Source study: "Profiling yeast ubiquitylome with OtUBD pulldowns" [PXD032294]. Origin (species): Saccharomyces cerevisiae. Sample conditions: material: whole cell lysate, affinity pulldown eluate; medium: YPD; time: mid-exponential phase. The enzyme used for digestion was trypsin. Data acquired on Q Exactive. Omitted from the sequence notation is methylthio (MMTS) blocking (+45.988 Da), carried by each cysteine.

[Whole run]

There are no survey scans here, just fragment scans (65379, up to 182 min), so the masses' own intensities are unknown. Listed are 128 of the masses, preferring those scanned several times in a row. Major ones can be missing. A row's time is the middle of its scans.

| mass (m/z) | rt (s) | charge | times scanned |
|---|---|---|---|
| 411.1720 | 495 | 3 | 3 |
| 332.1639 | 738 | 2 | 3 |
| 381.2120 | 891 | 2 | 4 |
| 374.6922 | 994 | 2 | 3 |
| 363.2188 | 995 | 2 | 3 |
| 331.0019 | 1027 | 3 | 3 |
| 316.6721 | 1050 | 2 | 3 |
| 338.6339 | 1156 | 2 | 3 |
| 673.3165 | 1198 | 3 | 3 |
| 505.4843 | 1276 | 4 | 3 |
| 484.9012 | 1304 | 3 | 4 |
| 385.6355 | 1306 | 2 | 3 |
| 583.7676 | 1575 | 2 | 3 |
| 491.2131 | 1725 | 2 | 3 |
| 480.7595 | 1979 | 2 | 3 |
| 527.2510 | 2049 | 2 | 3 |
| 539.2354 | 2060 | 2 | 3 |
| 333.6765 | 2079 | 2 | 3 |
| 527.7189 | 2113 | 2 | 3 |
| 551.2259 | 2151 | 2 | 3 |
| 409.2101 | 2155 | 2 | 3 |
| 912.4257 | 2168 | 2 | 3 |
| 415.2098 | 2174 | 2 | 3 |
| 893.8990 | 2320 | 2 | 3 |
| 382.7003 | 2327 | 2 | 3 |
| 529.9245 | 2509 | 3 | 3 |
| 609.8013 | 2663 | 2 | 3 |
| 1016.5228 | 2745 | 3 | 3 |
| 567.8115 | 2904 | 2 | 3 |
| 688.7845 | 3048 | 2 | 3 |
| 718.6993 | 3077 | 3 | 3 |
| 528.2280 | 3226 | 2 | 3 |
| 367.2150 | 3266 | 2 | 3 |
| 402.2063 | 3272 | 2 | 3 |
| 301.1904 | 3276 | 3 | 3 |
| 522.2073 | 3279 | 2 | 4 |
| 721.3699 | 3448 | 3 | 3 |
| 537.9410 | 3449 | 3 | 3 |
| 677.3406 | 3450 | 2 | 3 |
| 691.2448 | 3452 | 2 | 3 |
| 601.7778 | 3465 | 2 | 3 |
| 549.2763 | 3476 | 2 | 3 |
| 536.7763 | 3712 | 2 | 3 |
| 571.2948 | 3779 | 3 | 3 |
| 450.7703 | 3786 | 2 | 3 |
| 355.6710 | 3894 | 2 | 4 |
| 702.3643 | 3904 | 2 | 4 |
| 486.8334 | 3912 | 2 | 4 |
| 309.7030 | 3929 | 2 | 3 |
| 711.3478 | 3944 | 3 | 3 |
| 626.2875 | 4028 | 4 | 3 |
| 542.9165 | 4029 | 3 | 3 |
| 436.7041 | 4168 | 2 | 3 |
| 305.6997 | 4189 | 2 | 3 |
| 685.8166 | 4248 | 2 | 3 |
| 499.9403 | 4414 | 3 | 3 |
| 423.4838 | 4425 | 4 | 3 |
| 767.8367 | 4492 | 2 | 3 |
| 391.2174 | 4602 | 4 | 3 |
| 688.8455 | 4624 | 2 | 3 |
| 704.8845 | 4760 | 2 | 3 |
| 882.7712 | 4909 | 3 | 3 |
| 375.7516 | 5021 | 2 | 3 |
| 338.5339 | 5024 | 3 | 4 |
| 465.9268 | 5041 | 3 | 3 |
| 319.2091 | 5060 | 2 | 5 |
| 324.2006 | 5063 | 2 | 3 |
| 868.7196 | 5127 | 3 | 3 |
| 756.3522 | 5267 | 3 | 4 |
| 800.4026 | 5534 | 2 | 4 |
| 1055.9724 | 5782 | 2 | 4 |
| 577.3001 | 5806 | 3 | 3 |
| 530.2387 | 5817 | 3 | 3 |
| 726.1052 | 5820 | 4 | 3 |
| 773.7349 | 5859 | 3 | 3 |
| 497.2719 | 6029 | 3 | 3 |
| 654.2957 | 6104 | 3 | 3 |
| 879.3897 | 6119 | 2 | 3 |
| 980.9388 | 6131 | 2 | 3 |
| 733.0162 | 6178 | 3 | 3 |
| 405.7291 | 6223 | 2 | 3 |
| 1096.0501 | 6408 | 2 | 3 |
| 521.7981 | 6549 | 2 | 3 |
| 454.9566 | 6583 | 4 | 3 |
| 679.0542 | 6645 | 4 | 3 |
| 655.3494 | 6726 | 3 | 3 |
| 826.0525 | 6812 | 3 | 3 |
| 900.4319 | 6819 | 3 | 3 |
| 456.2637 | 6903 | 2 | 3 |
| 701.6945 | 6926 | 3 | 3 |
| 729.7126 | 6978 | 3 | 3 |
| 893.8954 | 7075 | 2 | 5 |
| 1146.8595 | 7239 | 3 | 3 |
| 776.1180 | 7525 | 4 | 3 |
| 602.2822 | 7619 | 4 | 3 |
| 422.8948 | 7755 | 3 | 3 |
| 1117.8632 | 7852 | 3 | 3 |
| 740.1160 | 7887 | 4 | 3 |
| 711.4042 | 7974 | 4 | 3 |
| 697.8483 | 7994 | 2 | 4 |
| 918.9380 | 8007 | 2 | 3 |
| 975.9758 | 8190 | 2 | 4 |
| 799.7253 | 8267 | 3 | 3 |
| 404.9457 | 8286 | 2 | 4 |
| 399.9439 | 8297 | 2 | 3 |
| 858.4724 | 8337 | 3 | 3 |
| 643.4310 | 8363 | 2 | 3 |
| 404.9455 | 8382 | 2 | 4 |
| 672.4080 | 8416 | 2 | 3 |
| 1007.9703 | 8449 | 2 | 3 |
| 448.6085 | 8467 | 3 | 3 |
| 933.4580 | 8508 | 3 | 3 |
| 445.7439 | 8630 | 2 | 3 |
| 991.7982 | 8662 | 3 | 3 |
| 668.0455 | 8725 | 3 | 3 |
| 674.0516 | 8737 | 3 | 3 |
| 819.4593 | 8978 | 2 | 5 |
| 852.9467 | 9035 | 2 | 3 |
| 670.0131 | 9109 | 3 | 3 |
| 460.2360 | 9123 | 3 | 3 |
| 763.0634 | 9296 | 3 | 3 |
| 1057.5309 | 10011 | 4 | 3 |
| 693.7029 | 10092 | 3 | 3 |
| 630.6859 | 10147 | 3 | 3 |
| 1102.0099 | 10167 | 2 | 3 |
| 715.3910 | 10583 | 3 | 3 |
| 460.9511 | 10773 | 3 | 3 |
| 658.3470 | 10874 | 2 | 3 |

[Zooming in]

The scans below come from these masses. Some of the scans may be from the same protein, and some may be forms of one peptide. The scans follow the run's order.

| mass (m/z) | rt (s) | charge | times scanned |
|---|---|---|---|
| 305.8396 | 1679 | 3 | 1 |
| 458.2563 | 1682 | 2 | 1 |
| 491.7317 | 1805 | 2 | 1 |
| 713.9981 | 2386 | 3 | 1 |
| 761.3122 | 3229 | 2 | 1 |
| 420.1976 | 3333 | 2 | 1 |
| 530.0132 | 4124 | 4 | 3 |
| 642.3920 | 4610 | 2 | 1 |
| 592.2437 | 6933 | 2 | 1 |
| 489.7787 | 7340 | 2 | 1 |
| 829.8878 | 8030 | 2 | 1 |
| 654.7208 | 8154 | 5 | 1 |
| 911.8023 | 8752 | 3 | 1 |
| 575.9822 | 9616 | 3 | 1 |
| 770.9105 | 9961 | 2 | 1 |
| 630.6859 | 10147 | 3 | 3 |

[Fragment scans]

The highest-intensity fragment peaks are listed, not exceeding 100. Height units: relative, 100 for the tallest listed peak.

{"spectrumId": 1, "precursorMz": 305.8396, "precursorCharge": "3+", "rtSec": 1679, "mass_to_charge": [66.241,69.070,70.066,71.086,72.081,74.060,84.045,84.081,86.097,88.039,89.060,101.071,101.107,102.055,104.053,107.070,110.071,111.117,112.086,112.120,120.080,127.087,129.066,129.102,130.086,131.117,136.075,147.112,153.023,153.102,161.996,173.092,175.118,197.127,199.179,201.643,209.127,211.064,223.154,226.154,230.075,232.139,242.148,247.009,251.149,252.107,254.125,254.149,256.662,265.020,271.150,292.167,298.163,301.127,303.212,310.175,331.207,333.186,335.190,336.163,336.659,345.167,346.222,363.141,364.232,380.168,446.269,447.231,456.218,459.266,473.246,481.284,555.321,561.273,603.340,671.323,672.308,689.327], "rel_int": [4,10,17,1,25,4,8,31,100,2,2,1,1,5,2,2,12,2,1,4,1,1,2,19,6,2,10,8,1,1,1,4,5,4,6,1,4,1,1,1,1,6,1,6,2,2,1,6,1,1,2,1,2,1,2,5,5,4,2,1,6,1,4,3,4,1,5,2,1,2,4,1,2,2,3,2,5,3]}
Proposed peptides:
#1 IIQNHYK, probability 99%
Source protein: DNA polymerase alpha subunit B (POL12, P38121)
Fragment assignments: 74.06: y1^2+, 84.05: Q-NH3 immonium, 84.08: K-NH3 immonium, 86.10: L/I immonium, 101.07: Q immonium, 101.11: K immonium, 110.07: H immonium, 129.10: y1-H2O, 130.09: y1-NH3, 136.08: Y immonium, 147.11: y1, 199.18: a2, 242.15: int(IQ), 252.11: int(NH), 301.13: int(HY), 310.18: y2, 336.66: y5-NH3^2+, 345.17: y5^2+, 447.23: y3, 561.27: y4, 672.31: y5-NH3, 689.33: y5

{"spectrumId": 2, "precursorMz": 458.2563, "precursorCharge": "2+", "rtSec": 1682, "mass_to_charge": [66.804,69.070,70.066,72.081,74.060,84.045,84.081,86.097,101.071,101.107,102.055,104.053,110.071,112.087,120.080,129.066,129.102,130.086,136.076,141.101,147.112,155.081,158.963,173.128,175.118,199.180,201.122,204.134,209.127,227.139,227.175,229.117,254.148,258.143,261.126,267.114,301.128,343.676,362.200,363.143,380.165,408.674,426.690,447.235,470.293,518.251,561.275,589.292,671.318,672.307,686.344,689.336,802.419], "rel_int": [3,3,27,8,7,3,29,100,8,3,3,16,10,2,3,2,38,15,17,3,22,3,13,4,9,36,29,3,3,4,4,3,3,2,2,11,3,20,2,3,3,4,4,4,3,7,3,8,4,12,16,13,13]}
The same neutral mass as scan 1, in a different charge state and at about the same time. Shared peaks include that scan's y1, y3, y4 and y5.
Proposed peptides:
#1 IIQNHYK, probability 99%
Source protein: DNA polymerase alpha subunit B (POL12, P38121)
Fragment assignments: 84.05: Q-NH3 immonium, 84.08: K-NH3 immonium, 86.10: L/I immonium, 101.07: Q immonium, 101.11: K immonium, 110.07: H immonium, 129.10: y1-H2O, 130.09: y1-NH3, 136.08: Y immonium, 147.11: y1, 199.18: a2, 227.18: b2, 301.13: int(HY), 380.17: int(QNH), 447.24: y3, 561.28: y4, 672.31: y5-NH3, 689.34: y5, 802.42: y6

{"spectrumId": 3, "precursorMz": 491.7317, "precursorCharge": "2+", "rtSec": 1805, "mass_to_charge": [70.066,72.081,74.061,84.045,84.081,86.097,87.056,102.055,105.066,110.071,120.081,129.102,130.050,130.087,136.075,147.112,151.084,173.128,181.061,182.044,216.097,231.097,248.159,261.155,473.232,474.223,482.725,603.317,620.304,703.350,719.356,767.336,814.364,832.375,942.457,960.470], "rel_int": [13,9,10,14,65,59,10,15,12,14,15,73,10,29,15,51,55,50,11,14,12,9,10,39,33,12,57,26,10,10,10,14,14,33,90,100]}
Proposed peptides: no peptide assigned

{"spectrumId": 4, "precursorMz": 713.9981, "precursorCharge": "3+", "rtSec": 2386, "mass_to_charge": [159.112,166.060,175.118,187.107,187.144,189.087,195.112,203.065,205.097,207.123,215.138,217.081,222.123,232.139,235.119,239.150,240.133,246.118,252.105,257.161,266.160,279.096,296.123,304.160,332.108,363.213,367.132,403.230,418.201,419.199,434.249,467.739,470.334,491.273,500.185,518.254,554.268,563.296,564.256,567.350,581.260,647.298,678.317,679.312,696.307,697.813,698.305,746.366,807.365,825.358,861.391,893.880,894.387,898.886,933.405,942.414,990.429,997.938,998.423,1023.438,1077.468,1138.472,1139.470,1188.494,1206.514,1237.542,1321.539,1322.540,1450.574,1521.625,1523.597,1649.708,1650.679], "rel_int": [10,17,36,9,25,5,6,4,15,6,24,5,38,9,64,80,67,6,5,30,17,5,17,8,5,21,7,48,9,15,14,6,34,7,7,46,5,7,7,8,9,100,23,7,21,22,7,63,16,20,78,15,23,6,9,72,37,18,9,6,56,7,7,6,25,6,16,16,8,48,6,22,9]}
Proposed peptides:
#1 KQPHKAEDESEDVEDVER, probability 99%
Source protein: Ubiquitin-conjugating enzyme E2-34 kDa (CDC34, P14682)
Fragment assignments: 175.12: y1, 189.09: int(ES-CO), 207.12: int(PH-CO), 217.08: int(ES), 235.12: int(PH), 239.15: b2-H2O, 240.13: b2-NH3, 257.16: b2, 266.16: int(HK), 304.16: y2, 332.11: int(DES), 363.21: int(PHK), 403.23: y3, 434.25: int(PHKA), 467.74: b8^2+, 491.27: b4, 518.25: y4, 563.30: int(PHKAE), 647.30: y5, 678.32: int(PHKAED), 697.81: b12^2+, 746.37: y6, 825.36: y14^2+, 861.39: y7, 893.88: y15^2+, 894.39: y15^2+ isotope, 933.41: y16-H2O^2+, 942.41: y16^2+, 990.43: y8, 997.94: y17-NH3^2+, 1077.47: y9, 1188.49: y10-H2O, 1206.51: y10, 1321.54: y11, 1322.54: y11 isotope, 1450.57: y12, 1521.63: y13, 1649.71: y14

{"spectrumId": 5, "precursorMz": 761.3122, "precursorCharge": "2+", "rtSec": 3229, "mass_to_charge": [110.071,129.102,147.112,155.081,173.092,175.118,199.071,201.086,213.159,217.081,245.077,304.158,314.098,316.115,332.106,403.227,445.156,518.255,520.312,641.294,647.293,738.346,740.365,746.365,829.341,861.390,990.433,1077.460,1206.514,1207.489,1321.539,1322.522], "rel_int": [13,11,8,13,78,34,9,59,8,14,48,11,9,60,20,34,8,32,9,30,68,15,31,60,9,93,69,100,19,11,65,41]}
Relative to scan 4, this peptide measures about 618.36 Da lighter. Recurring here: that scan's y4, y5, y6, y7, y8, y9, y10 and y11.
Proposed peptides:
#1 AEDESEDVEDVER, probability 99%
Source protein: Ubiquitin-conjugating enzyme E2-34 kDa (CDC34, P14682)
Fragment assignments: 173.09: a2, 175.12: y1, 199.07: int(ES-H2O), 201.09: b2, 217.08: int(ES), 245.08: int(ED), 304.16: y2, 314.10: int(DES-H2O), 316.12: b3, 332.11: int(DES), 403.23: y3, 445.16: b4, 518.26: y4, 647.29: y5, 746.37: y6, 861.39: y7, 990.43: y8, 1077.46: y9, 1206.51: y10, 1321.54: y11

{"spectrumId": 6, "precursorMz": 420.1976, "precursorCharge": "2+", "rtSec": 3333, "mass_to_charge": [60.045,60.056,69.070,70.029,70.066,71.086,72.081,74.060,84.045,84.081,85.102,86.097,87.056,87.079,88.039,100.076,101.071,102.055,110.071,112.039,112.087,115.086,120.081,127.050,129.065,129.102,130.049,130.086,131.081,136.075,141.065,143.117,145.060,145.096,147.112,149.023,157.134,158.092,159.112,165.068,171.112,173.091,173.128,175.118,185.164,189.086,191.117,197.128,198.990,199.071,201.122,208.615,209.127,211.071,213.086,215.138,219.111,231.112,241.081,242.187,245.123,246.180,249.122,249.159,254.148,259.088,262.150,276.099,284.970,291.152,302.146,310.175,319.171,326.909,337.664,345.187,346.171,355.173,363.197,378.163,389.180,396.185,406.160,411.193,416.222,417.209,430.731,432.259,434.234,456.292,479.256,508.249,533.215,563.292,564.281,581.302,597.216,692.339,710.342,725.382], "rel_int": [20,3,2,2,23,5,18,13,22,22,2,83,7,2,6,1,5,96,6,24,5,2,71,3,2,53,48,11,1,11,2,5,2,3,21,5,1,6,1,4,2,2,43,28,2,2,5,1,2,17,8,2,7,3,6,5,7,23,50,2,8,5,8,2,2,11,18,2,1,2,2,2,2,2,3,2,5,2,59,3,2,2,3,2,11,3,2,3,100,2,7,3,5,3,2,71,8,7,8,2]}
Proposed peptides:
#1 [+42.0106]-SEFATSR, probability 99%
Source protein: High-affinity glucose transporter HXT2 (HXT2, P23585)
Fragment assignments: 60.05: S immonium, 74.06: T immonium, 84.05: E-H2O immonium, 102.06: a1, 112.09: R-NH3 immonium, 120.08: F immonium, 130.05: b1, 145.10: int(AT-CO), 158.09: y1-NH3, 173.09: int(AT), 175.12: y1, 189.09: int(TS), 191.12: int(FA-CO), 208.62: y4-H2O^2+, 219.11: int(FA), 241.08: b2-H2O, 245.12: y2-NH3, 259.09: b2, 262.15: y2, 291.15: y5^2+, 345.19: y3-H2O, 346.17: y3-NH3, 363.20: y3, 378.16: a3, 406.16: b3, 411.19: parent-H2O^2+, 416.22: y4-H2O, 417.21: y4-NH3, 434.23: y4, 563.29: y5-H2O, 564.28: y5-NH3, 581.30: y5, 692.34: y6-H2O, 710.34: y6

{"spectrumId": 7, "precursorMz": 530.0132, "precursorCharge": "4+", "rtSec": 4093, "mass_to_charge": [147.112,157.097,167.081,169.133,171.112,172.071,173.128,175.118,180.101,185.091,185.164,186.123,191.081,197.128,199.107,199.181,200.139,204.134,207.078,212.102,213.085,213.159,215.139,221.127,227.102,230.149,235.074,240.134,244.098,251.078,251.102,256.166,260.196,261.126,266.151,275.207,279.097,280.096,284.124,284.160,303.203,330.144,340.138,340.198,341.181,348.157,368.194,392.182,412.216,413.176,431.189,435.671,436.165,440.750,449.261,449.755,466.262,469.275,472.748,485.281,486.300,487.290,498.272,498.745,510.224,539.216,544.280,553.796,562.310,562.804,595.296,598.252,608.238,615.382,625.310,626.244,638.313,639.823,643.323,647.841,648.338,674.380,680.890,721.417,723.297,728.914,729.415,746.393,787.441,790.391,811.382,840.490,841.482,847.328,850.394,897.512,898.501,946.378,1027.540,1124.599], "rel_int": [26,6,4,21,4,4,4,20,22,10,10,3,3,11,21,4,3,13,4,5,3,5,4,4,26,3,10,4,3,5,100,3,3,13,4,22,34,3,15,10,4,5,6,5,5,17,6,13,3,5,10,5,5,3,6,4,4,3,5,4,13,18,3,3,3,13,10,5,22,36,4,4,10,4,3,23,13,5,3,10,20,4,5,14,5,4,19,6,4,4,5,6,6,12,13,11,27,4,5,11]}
Proposed peptides: no confident match

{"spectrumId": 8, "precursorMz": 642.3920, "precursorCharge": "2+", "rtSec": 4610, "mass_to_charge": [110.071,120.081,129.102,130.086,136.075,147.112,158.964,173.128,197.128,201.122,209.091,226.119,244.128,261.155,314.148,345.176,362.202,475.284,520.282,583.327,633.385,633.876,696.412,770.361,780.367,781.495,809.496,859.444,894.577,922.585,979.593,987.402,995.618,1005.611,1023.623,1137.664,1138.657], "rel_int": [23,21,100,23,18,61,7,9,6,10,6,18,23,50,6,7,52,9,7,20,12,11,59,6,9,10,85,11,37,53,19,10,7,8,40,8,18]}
Proposed peptides:
#1 RQVAQLLLTNK, probability 99%
Source protein: Vacuolar protein sorting-associated protein IST1 (IST1, P53843)
Fragment assignments: 129.10: y1-H2O, 130.09: y1-NH3, 147.11: y1, 244.13: y2-NH3, 261.16: y2, 345.18: y3-NH3, 362.20: y3, 475.28: y4, 583.33: b5, 633.39: parent-H2O^2+, 633.88: parent-NH3^2+, 696.41: b6, 809.50: b7, 922.59: b8, 1005.61: b9-H2O, 1023.62: b9, 1137.66: b10

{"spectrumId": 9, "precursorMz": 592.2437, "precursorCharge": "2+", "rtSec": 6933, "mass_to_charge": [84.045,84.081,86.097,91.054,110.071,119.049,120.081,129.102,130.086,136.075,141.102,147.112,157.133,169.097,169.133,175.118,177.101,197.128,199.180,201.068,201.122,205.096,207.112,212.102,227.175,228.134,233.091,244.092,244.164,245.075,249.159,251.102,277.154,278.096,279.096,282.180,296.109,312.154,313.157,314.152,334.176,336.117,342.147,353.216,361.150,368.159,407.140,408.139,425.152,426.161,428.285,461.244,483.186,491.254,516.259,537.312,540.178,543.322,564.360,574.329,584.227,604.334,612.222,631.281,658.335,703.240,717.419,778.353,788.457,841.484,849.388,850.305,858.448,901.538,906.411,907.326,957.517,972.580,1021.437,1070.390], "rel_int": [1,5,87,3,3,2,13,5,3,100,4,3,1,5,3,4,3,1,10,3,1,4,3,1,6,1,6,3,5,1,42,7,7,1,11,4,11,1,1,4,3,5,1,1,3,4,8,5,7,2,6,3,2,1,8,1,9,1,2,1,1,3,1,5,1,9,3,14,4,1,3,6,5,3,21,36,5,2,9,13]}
Proposed peptides:
#1 IYGFYDECK, probability 99%
Source protein: Serine/threonine-protein phosphatase PP1-2 (GLC7, P32598)
Fragment assignments: 84.05: E-H2O immonium, 84.08: K-NH3 immonium, 86.10: L/I immonium, 120.08: F immonium, 129.10: y1-H2O, 130.09: y1-NH3, 136.08: Y immonium, 147.11: y1, 177.10: int(GF-CO), 205.10: int(GF), 245.08: int(DE), 249.16: a2, 251.10: int(YD-CO), 277.15: b2, 278.10: y2-H2O, 279.10: int(YD), 296.11: y2, 334.18: b3, 368.16: int(YGF), 407.14: y3-H2O, 408.14: int(YDE), 425.15: y3, 483.19: int(GFYD), 540.18: y4, 703.24: y5, 850.31: y6, 907.33: y7, 1070.39: y8

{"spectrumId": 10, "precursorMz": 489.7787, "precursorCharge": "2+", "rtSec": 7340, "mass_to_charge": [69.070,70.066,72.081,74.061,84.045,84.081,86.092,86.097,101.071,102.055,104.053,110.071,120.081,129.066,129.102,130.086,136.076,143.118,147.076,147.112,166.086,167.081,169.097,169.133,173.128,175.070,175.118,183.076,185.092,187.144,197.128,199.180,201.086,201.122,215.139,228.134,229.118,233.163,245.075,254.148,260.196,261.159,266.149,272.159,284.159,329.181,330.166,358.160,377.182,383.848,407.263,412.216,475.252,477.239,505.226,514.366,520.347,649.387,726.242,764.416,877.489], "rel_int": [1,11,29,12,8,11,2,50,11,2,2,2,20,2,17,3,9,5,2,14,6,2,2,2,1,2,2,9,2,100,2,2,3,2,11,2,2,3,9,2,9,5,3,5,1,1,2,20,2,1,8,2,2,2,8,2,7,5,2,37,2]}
Proposed peptides:
#1 TLDELFLK, probability 99%
Source protein: DNA polymerase alpha subunit B (POL12, P38121)
Fragment assignments: 74.06: a1, 84.05: E-H2O immonium, 84.08: K-NH3 immonium, 86.10: L/I immonium, 102.06: E immonium, 120.08: F immonium, 129.10: y1-H2O, 130.09: y1-NH3, 147.11: y1, 187.14: a2, 197.13: b2-H2O, 201.12: int(LD-CO), 215.14: b2, 229.12: int(LD), 233.16: int(LF-CO), 245.08: int(DE), 260.20: y2, 261.16: int(LF), 330.17: b3, 358.16: int(LDE), 407.26: y3, 505.23: int(DELF), 520.35: y4, 649.39: y5, 764.42: y6

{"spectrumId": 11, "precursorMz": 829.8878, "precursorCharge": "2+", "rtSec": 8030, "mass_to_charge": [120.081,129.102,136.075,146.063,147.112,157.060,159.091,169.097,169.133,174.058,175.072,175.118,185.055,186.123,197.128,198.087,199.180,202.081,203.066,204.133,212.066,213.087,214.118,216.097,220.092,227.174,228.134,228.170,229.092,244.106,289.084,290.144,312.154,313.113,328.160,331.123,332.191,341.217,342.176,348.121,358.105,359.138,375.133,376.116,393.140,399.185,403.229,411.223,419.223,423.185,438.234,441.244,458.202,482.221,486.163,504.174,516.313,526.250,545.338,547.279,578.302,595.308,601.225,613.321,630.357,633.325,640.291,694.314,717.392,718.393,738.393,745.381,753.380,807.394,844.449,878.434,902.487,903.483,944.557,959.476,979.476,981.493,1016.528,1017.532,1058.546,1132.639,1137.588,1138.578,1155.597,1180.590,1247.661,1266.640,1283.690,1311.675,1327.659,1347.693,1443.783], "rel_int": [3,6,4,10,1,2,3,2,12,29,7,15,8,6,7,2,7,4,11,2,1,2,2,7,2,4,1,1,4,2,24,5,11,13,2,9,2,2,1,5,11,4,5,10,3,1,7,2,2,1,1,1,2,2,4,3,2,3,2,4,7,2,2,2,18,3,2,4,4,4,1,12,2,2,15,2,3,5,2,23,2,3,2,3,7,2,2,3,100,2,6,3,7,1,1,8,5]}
Proposed peptides:
#1 [+42.0106]-MDSQPVDVDNIIDR, probability 99%
Source protein: Serine/threonine-protein phosphatase PP1-2 (GLC7, P32598)
Fragment assignments: 146.06: a1, 169.13: int(PV-CO), 174.06: b1, 175.07: int(DS-CO), 175.12: y1, 185.06: int(DS-H2O), 197.13: int(PV), 198.09: int(SQ-H2O), 199.18: int(II-CO), 203.07: int(DS), 216.10: int(SQ), 227.17: int(II), 228.13: int(NI), 289.08: b2, 290.14: y2, 312.15: int(PVD), 313.11: int(DSQ-H2O), 331.12: int(DSQ), 341.22: int(NII), 348.12: a3, 358.11: b3-H2O, 376.12: b3, 403.23: y3, 411.22: int(PVDV), 486.16: b4-H2O, 504.17: b4, 516.31: y4, 526.25: int(PVDVD), 578.30: y10^2+, 601.23: b5, 630.36: y5, 633.33: y11-H2O^2+, 640.29: int(PVDVDN), 745.38: y6, 844.45: y7, 959.48: y8, 1058.55: y9, 1137.59: y10-H2O, 1138.58: y10-NH3, 1155.60: y10, 1266.64: y11-NH3

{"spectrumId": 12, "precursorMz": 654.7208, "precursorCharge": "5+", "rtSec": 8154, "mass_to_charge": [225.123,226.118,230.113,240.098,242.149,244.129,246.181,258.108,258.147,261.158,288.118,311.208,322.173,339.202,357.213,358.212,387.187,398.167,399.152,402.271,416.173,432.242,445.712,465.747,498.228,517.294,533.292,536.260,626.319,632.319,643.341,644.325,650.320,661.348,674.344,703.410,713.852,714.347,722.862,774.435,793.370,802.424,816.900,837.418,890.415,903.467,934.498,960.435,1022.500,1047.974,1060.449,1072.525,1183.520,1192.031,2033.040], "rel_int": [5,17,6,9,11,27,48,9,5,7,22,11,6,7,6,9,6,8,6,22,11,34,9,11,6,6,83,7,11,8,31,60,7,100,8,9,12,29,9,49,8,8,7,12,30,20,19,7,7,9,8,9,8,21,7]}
Proposed peptides:
#1 AATLYCLSHGHKPYAIM[+15.9949]N[+0.9840]GFSGLIQTGEVK, probability 90%
Source protein: ATP-dependent 6-phosphofructokinase subunit alpha (PFK1, P16861)
Fragment assignments: 226.12: b3-H2O, 230.11: int(QT), 242.15: int(IQ), 244.13: b3, 246.18: y2, 258.15: y5-H2O^2+, 288.12: int(TGE), 322.17: y6-H2O^2+, 339.20: b4-H2O, 357.21: b4, 387.19: int(TGEV), 432.24: y4, 533.29: y5, 643.34: y6-H2O, 644.33: y6-NH3, 661.35: y6, 774.44: y7, 1183.52: b22-NH3^2+, 1192.03: b22^2+

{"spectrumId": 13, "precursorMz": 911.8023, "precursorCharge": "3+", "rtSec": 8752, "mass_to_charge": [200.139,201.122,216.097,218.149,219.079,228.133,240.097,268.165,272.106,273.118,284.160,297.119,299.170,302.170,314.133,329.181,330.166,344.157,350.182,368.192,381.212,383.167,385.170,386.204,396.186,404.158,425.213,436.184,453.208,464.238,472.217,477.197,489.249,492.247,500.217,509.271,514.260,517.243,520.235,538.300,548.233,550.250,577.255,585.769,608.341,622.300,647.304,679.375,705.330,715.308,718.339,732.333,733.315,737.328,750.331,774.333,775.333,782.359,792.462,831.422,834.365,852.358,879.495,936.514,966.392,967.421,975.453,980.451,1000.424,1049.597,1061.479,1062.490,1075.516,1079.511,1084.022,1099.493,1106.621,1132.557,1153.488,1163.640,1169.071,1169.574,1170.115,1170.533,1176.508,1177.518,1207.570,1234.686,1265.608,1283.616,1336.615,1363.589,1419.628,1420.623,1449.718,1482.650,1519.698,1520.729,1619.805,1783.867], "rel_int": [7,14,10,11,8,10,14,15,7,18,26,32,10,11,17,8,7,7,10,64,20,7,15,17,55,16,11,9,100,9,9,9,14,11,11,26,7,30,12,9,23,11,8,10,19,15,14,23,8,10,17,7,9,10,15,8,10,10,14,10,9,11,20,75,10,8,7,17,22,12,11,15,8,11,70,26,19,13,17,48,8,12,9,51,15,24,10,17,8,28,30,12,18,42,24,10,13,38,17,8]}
Proposed peptides: unassigned

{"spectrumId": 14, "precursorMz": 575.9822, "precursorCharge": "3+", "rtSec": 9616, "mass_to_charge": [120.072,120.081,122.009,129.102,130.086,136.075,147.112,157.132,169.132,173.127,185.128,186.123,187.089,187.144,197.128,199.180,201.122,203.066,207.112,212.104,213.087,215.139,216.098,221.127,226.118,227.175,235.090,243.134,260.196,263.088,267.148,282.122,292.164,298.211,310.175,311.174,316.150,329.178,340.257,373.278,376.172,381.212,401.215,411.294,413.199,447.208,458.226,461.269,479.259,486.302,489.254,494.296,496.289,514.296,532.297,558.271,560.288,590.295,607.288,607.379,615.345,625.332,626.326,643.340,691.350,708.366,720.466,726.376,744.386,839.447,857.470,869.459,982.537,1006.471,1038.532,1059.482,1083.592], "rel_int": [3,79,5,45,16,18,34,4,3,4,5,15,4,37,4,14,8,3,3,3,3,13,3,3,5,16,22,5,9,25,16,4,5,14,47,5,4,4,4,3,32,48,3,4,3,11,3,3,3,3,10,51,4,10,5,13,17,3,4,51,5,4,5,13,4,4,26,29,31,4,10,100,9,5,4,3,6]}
Proposed peptides:
#1 GKQSLETICLLLAYK, probability 99%
Source protein: Serine/threonine-protein phosphatase PP1-2 (GLC7, P32598)
Fragment assignments: 129.10: y1-H2O, 130.09: y1-NH3, 136.08: Y immonium, 147.11: y1, 157.13: int(LA-CO), 173.13: int(SL-CO), 185.13: int(LA), 186.12: b2, 187.14: int(TI-CO), 197.13: int(TI-H2O), 199.18: int(LL-CO), 201.12: int(SL), 215.14: int(TI), 216.10: int(QS), 227.18: int(LL), 235.09: int(IC-CO), 243.13: int(LE), 263.09: int(IC), 292.16: y2-H2O, 298.21: int(LLA), 310.18: y2, 329.18: int(QSL), 340.26: int(LLL), 376.17: int(ICL), 381.21: y3, 401.22: b4, 411.29: int(LLLA), 458.23: int(QSLE), 486.30: a5, 489.25: int(ICLL), 494.30: y4, 496.29: b5-H2O, 514.30: b5, 607.38: y5, 615.35: a6, 625.33: b6-H2O, 643.34: b6, 720.47: y6, 726.38: b7-H2O, 744.39: b7, 857.47: b8, 869.46: y7, 982.54: y8, 1006.47: b9, 1083.59: y9

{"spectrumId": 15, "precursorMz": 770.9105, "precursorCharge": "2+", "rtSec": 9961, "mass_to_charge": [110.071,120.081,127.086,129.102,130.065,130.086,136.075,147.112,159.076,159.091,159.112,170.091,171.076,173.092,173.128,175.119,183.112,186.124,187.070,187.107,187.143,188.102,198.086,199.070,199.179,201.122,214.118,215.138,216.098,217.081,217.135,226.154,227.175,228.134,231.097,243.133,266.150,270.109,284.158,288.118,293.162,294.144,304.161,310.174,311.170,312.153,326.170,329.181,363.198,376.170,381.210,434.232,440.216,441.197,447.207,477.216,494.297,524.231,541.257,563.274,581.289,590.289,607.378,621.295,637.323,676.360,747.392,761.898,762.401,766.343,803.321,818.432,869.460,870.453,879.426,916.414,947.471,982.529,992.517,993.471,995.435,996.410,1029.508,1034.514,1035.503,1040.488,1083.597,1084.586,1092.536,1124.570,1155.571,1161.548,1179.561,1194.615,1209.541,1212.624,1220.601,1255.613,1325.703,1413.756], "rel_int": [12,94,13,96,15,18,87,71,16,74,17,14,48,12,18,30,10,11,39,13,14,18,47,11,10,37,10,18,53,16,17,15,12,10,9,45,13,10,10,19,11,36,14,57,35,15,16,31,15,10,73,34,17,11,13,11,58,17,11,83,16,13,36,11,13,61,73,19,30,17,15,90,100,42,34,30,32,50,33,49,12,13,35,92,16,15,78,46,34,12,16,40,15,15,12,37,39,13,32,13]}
Relative to scan 14, the neutral mass is about 185.12 Da lighter. Shared peaks include that scan's y1, y2, y3, y4, y5, y7, y8 and y9. Shifted by that mass: scan 14's b4 to 216.10 (b2 here), b5 to 329.18 (b3 here).
Proposed peptides:
#1 QSLETICLLLAYK, probability 99%
Source protein: Serine/threonine-protein phosphatase PP1-2 (GLC7, P32598)
Fragment assignments: 129.10: y1-H2O, 130.09: y1-NH3, 136.08: Y immonium, 147.11: y1, 188.10: a2, 198.09: b2-H2O, 199.07: b2-NH3, 216.10: b2, 310.17: y2, 311.17: b3-H2O, 312.15: b3-NH3, 329.18: b3, 363.20: y3-H2O, 376.17: int(ICL), 381.21: y3, 440.22: b4-H2O, 441.20: b4-NH3, 477.22: int(TICL), 494.30: y4, 541.26: b5-H2O, 607.38: y5, 761.90: parent-H2O^2+, 762.40: parent-NH3^2+, 869.46: y7, 916.41: b8-H2O, 982.53: y8, 1029.51: b9-H2O, 1083.60: y9, 1194.62: y10-H2O, 1212.62: y10, 1325.70: y11

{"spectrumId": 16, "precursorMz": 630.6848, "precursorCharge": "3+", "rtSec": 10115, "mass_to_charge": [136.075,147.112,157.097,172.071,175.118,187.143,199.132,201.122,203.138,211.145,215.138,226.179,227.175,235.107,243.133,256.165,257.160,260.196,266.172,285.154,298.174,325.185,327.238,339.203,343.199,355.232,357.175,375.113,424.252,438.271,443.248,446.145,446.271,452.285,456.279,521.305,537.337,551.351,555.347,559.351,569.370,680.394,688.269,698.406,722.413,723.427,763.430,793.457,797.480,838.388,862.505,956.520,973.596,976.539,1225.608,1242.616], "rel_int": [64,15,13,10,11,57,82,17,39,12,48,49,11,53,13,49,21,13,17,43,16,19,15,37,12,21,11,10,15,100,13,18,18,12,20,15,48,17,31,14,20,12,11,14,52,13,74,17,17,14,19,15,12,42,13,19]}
Proposed peptides: unknown

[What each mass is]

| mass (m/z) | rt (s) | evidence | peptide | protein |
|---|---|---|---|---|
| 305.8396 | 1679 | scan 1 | IIQNHYK | POL12 |
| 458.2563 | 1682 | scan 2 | IIQNHYK | POL12 |
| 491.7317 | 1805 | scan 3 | unlabelled | - |
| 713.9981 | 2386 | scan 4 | KQPHKAEDESEDVEDVER | CDC34 |
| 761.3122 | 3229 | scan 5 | AEDESEDVEDVER | CDC34 |
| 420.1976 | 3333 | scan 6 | [+42.0106]-SEFATSR | HXT2 |
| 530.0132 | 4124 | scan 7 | unlabelled | - |
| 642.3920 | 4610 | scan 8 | RQVAQLLLTNK | IST1 |
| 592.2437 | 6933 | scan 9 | IYGFYDECK | GLC7 |
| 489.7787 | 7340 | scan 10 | TLDELFLK | POL12 |
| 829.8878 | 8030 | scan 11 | [+42.0106]-MDSQPVDVDNIIDR | GLC7 |
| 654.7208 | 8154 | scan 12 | AATLYCLSHGHKPYAIM[+15.9949]N[+0.9840]GFSGLIQTGEVK | PFK1 |
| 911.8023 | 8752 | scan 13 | unlabelled | - |
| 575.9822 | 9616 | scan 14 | GKQSLETICLLLAYK | GLC7 |
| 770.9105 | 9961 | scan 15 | QSLETICLLLAYK | GLC7 |
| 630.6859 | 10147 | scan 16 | unlabelled | - |

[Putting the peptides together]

- Scans 1, 2 and 10: 2 peptides of DNA polymerase alpha subunit B (POL12, P38121). These scans cover residues 271-277 and 460-467 of its 705 residues.
- Scans 4 and 5: 2 peptides of Ubiquitin-conjugating enzyme E2-34 kDa (CDC34, P14682). These scans cover residues 273-290 of its 295 residues.
- Scans 9, 11, 14 and 15: 4 peptides of Serine/threonine-protein phosphatase PP1-2 (GLC7, P32598). These scans cover residues 1-14, 96-110 and 132-140 of its 312 residues.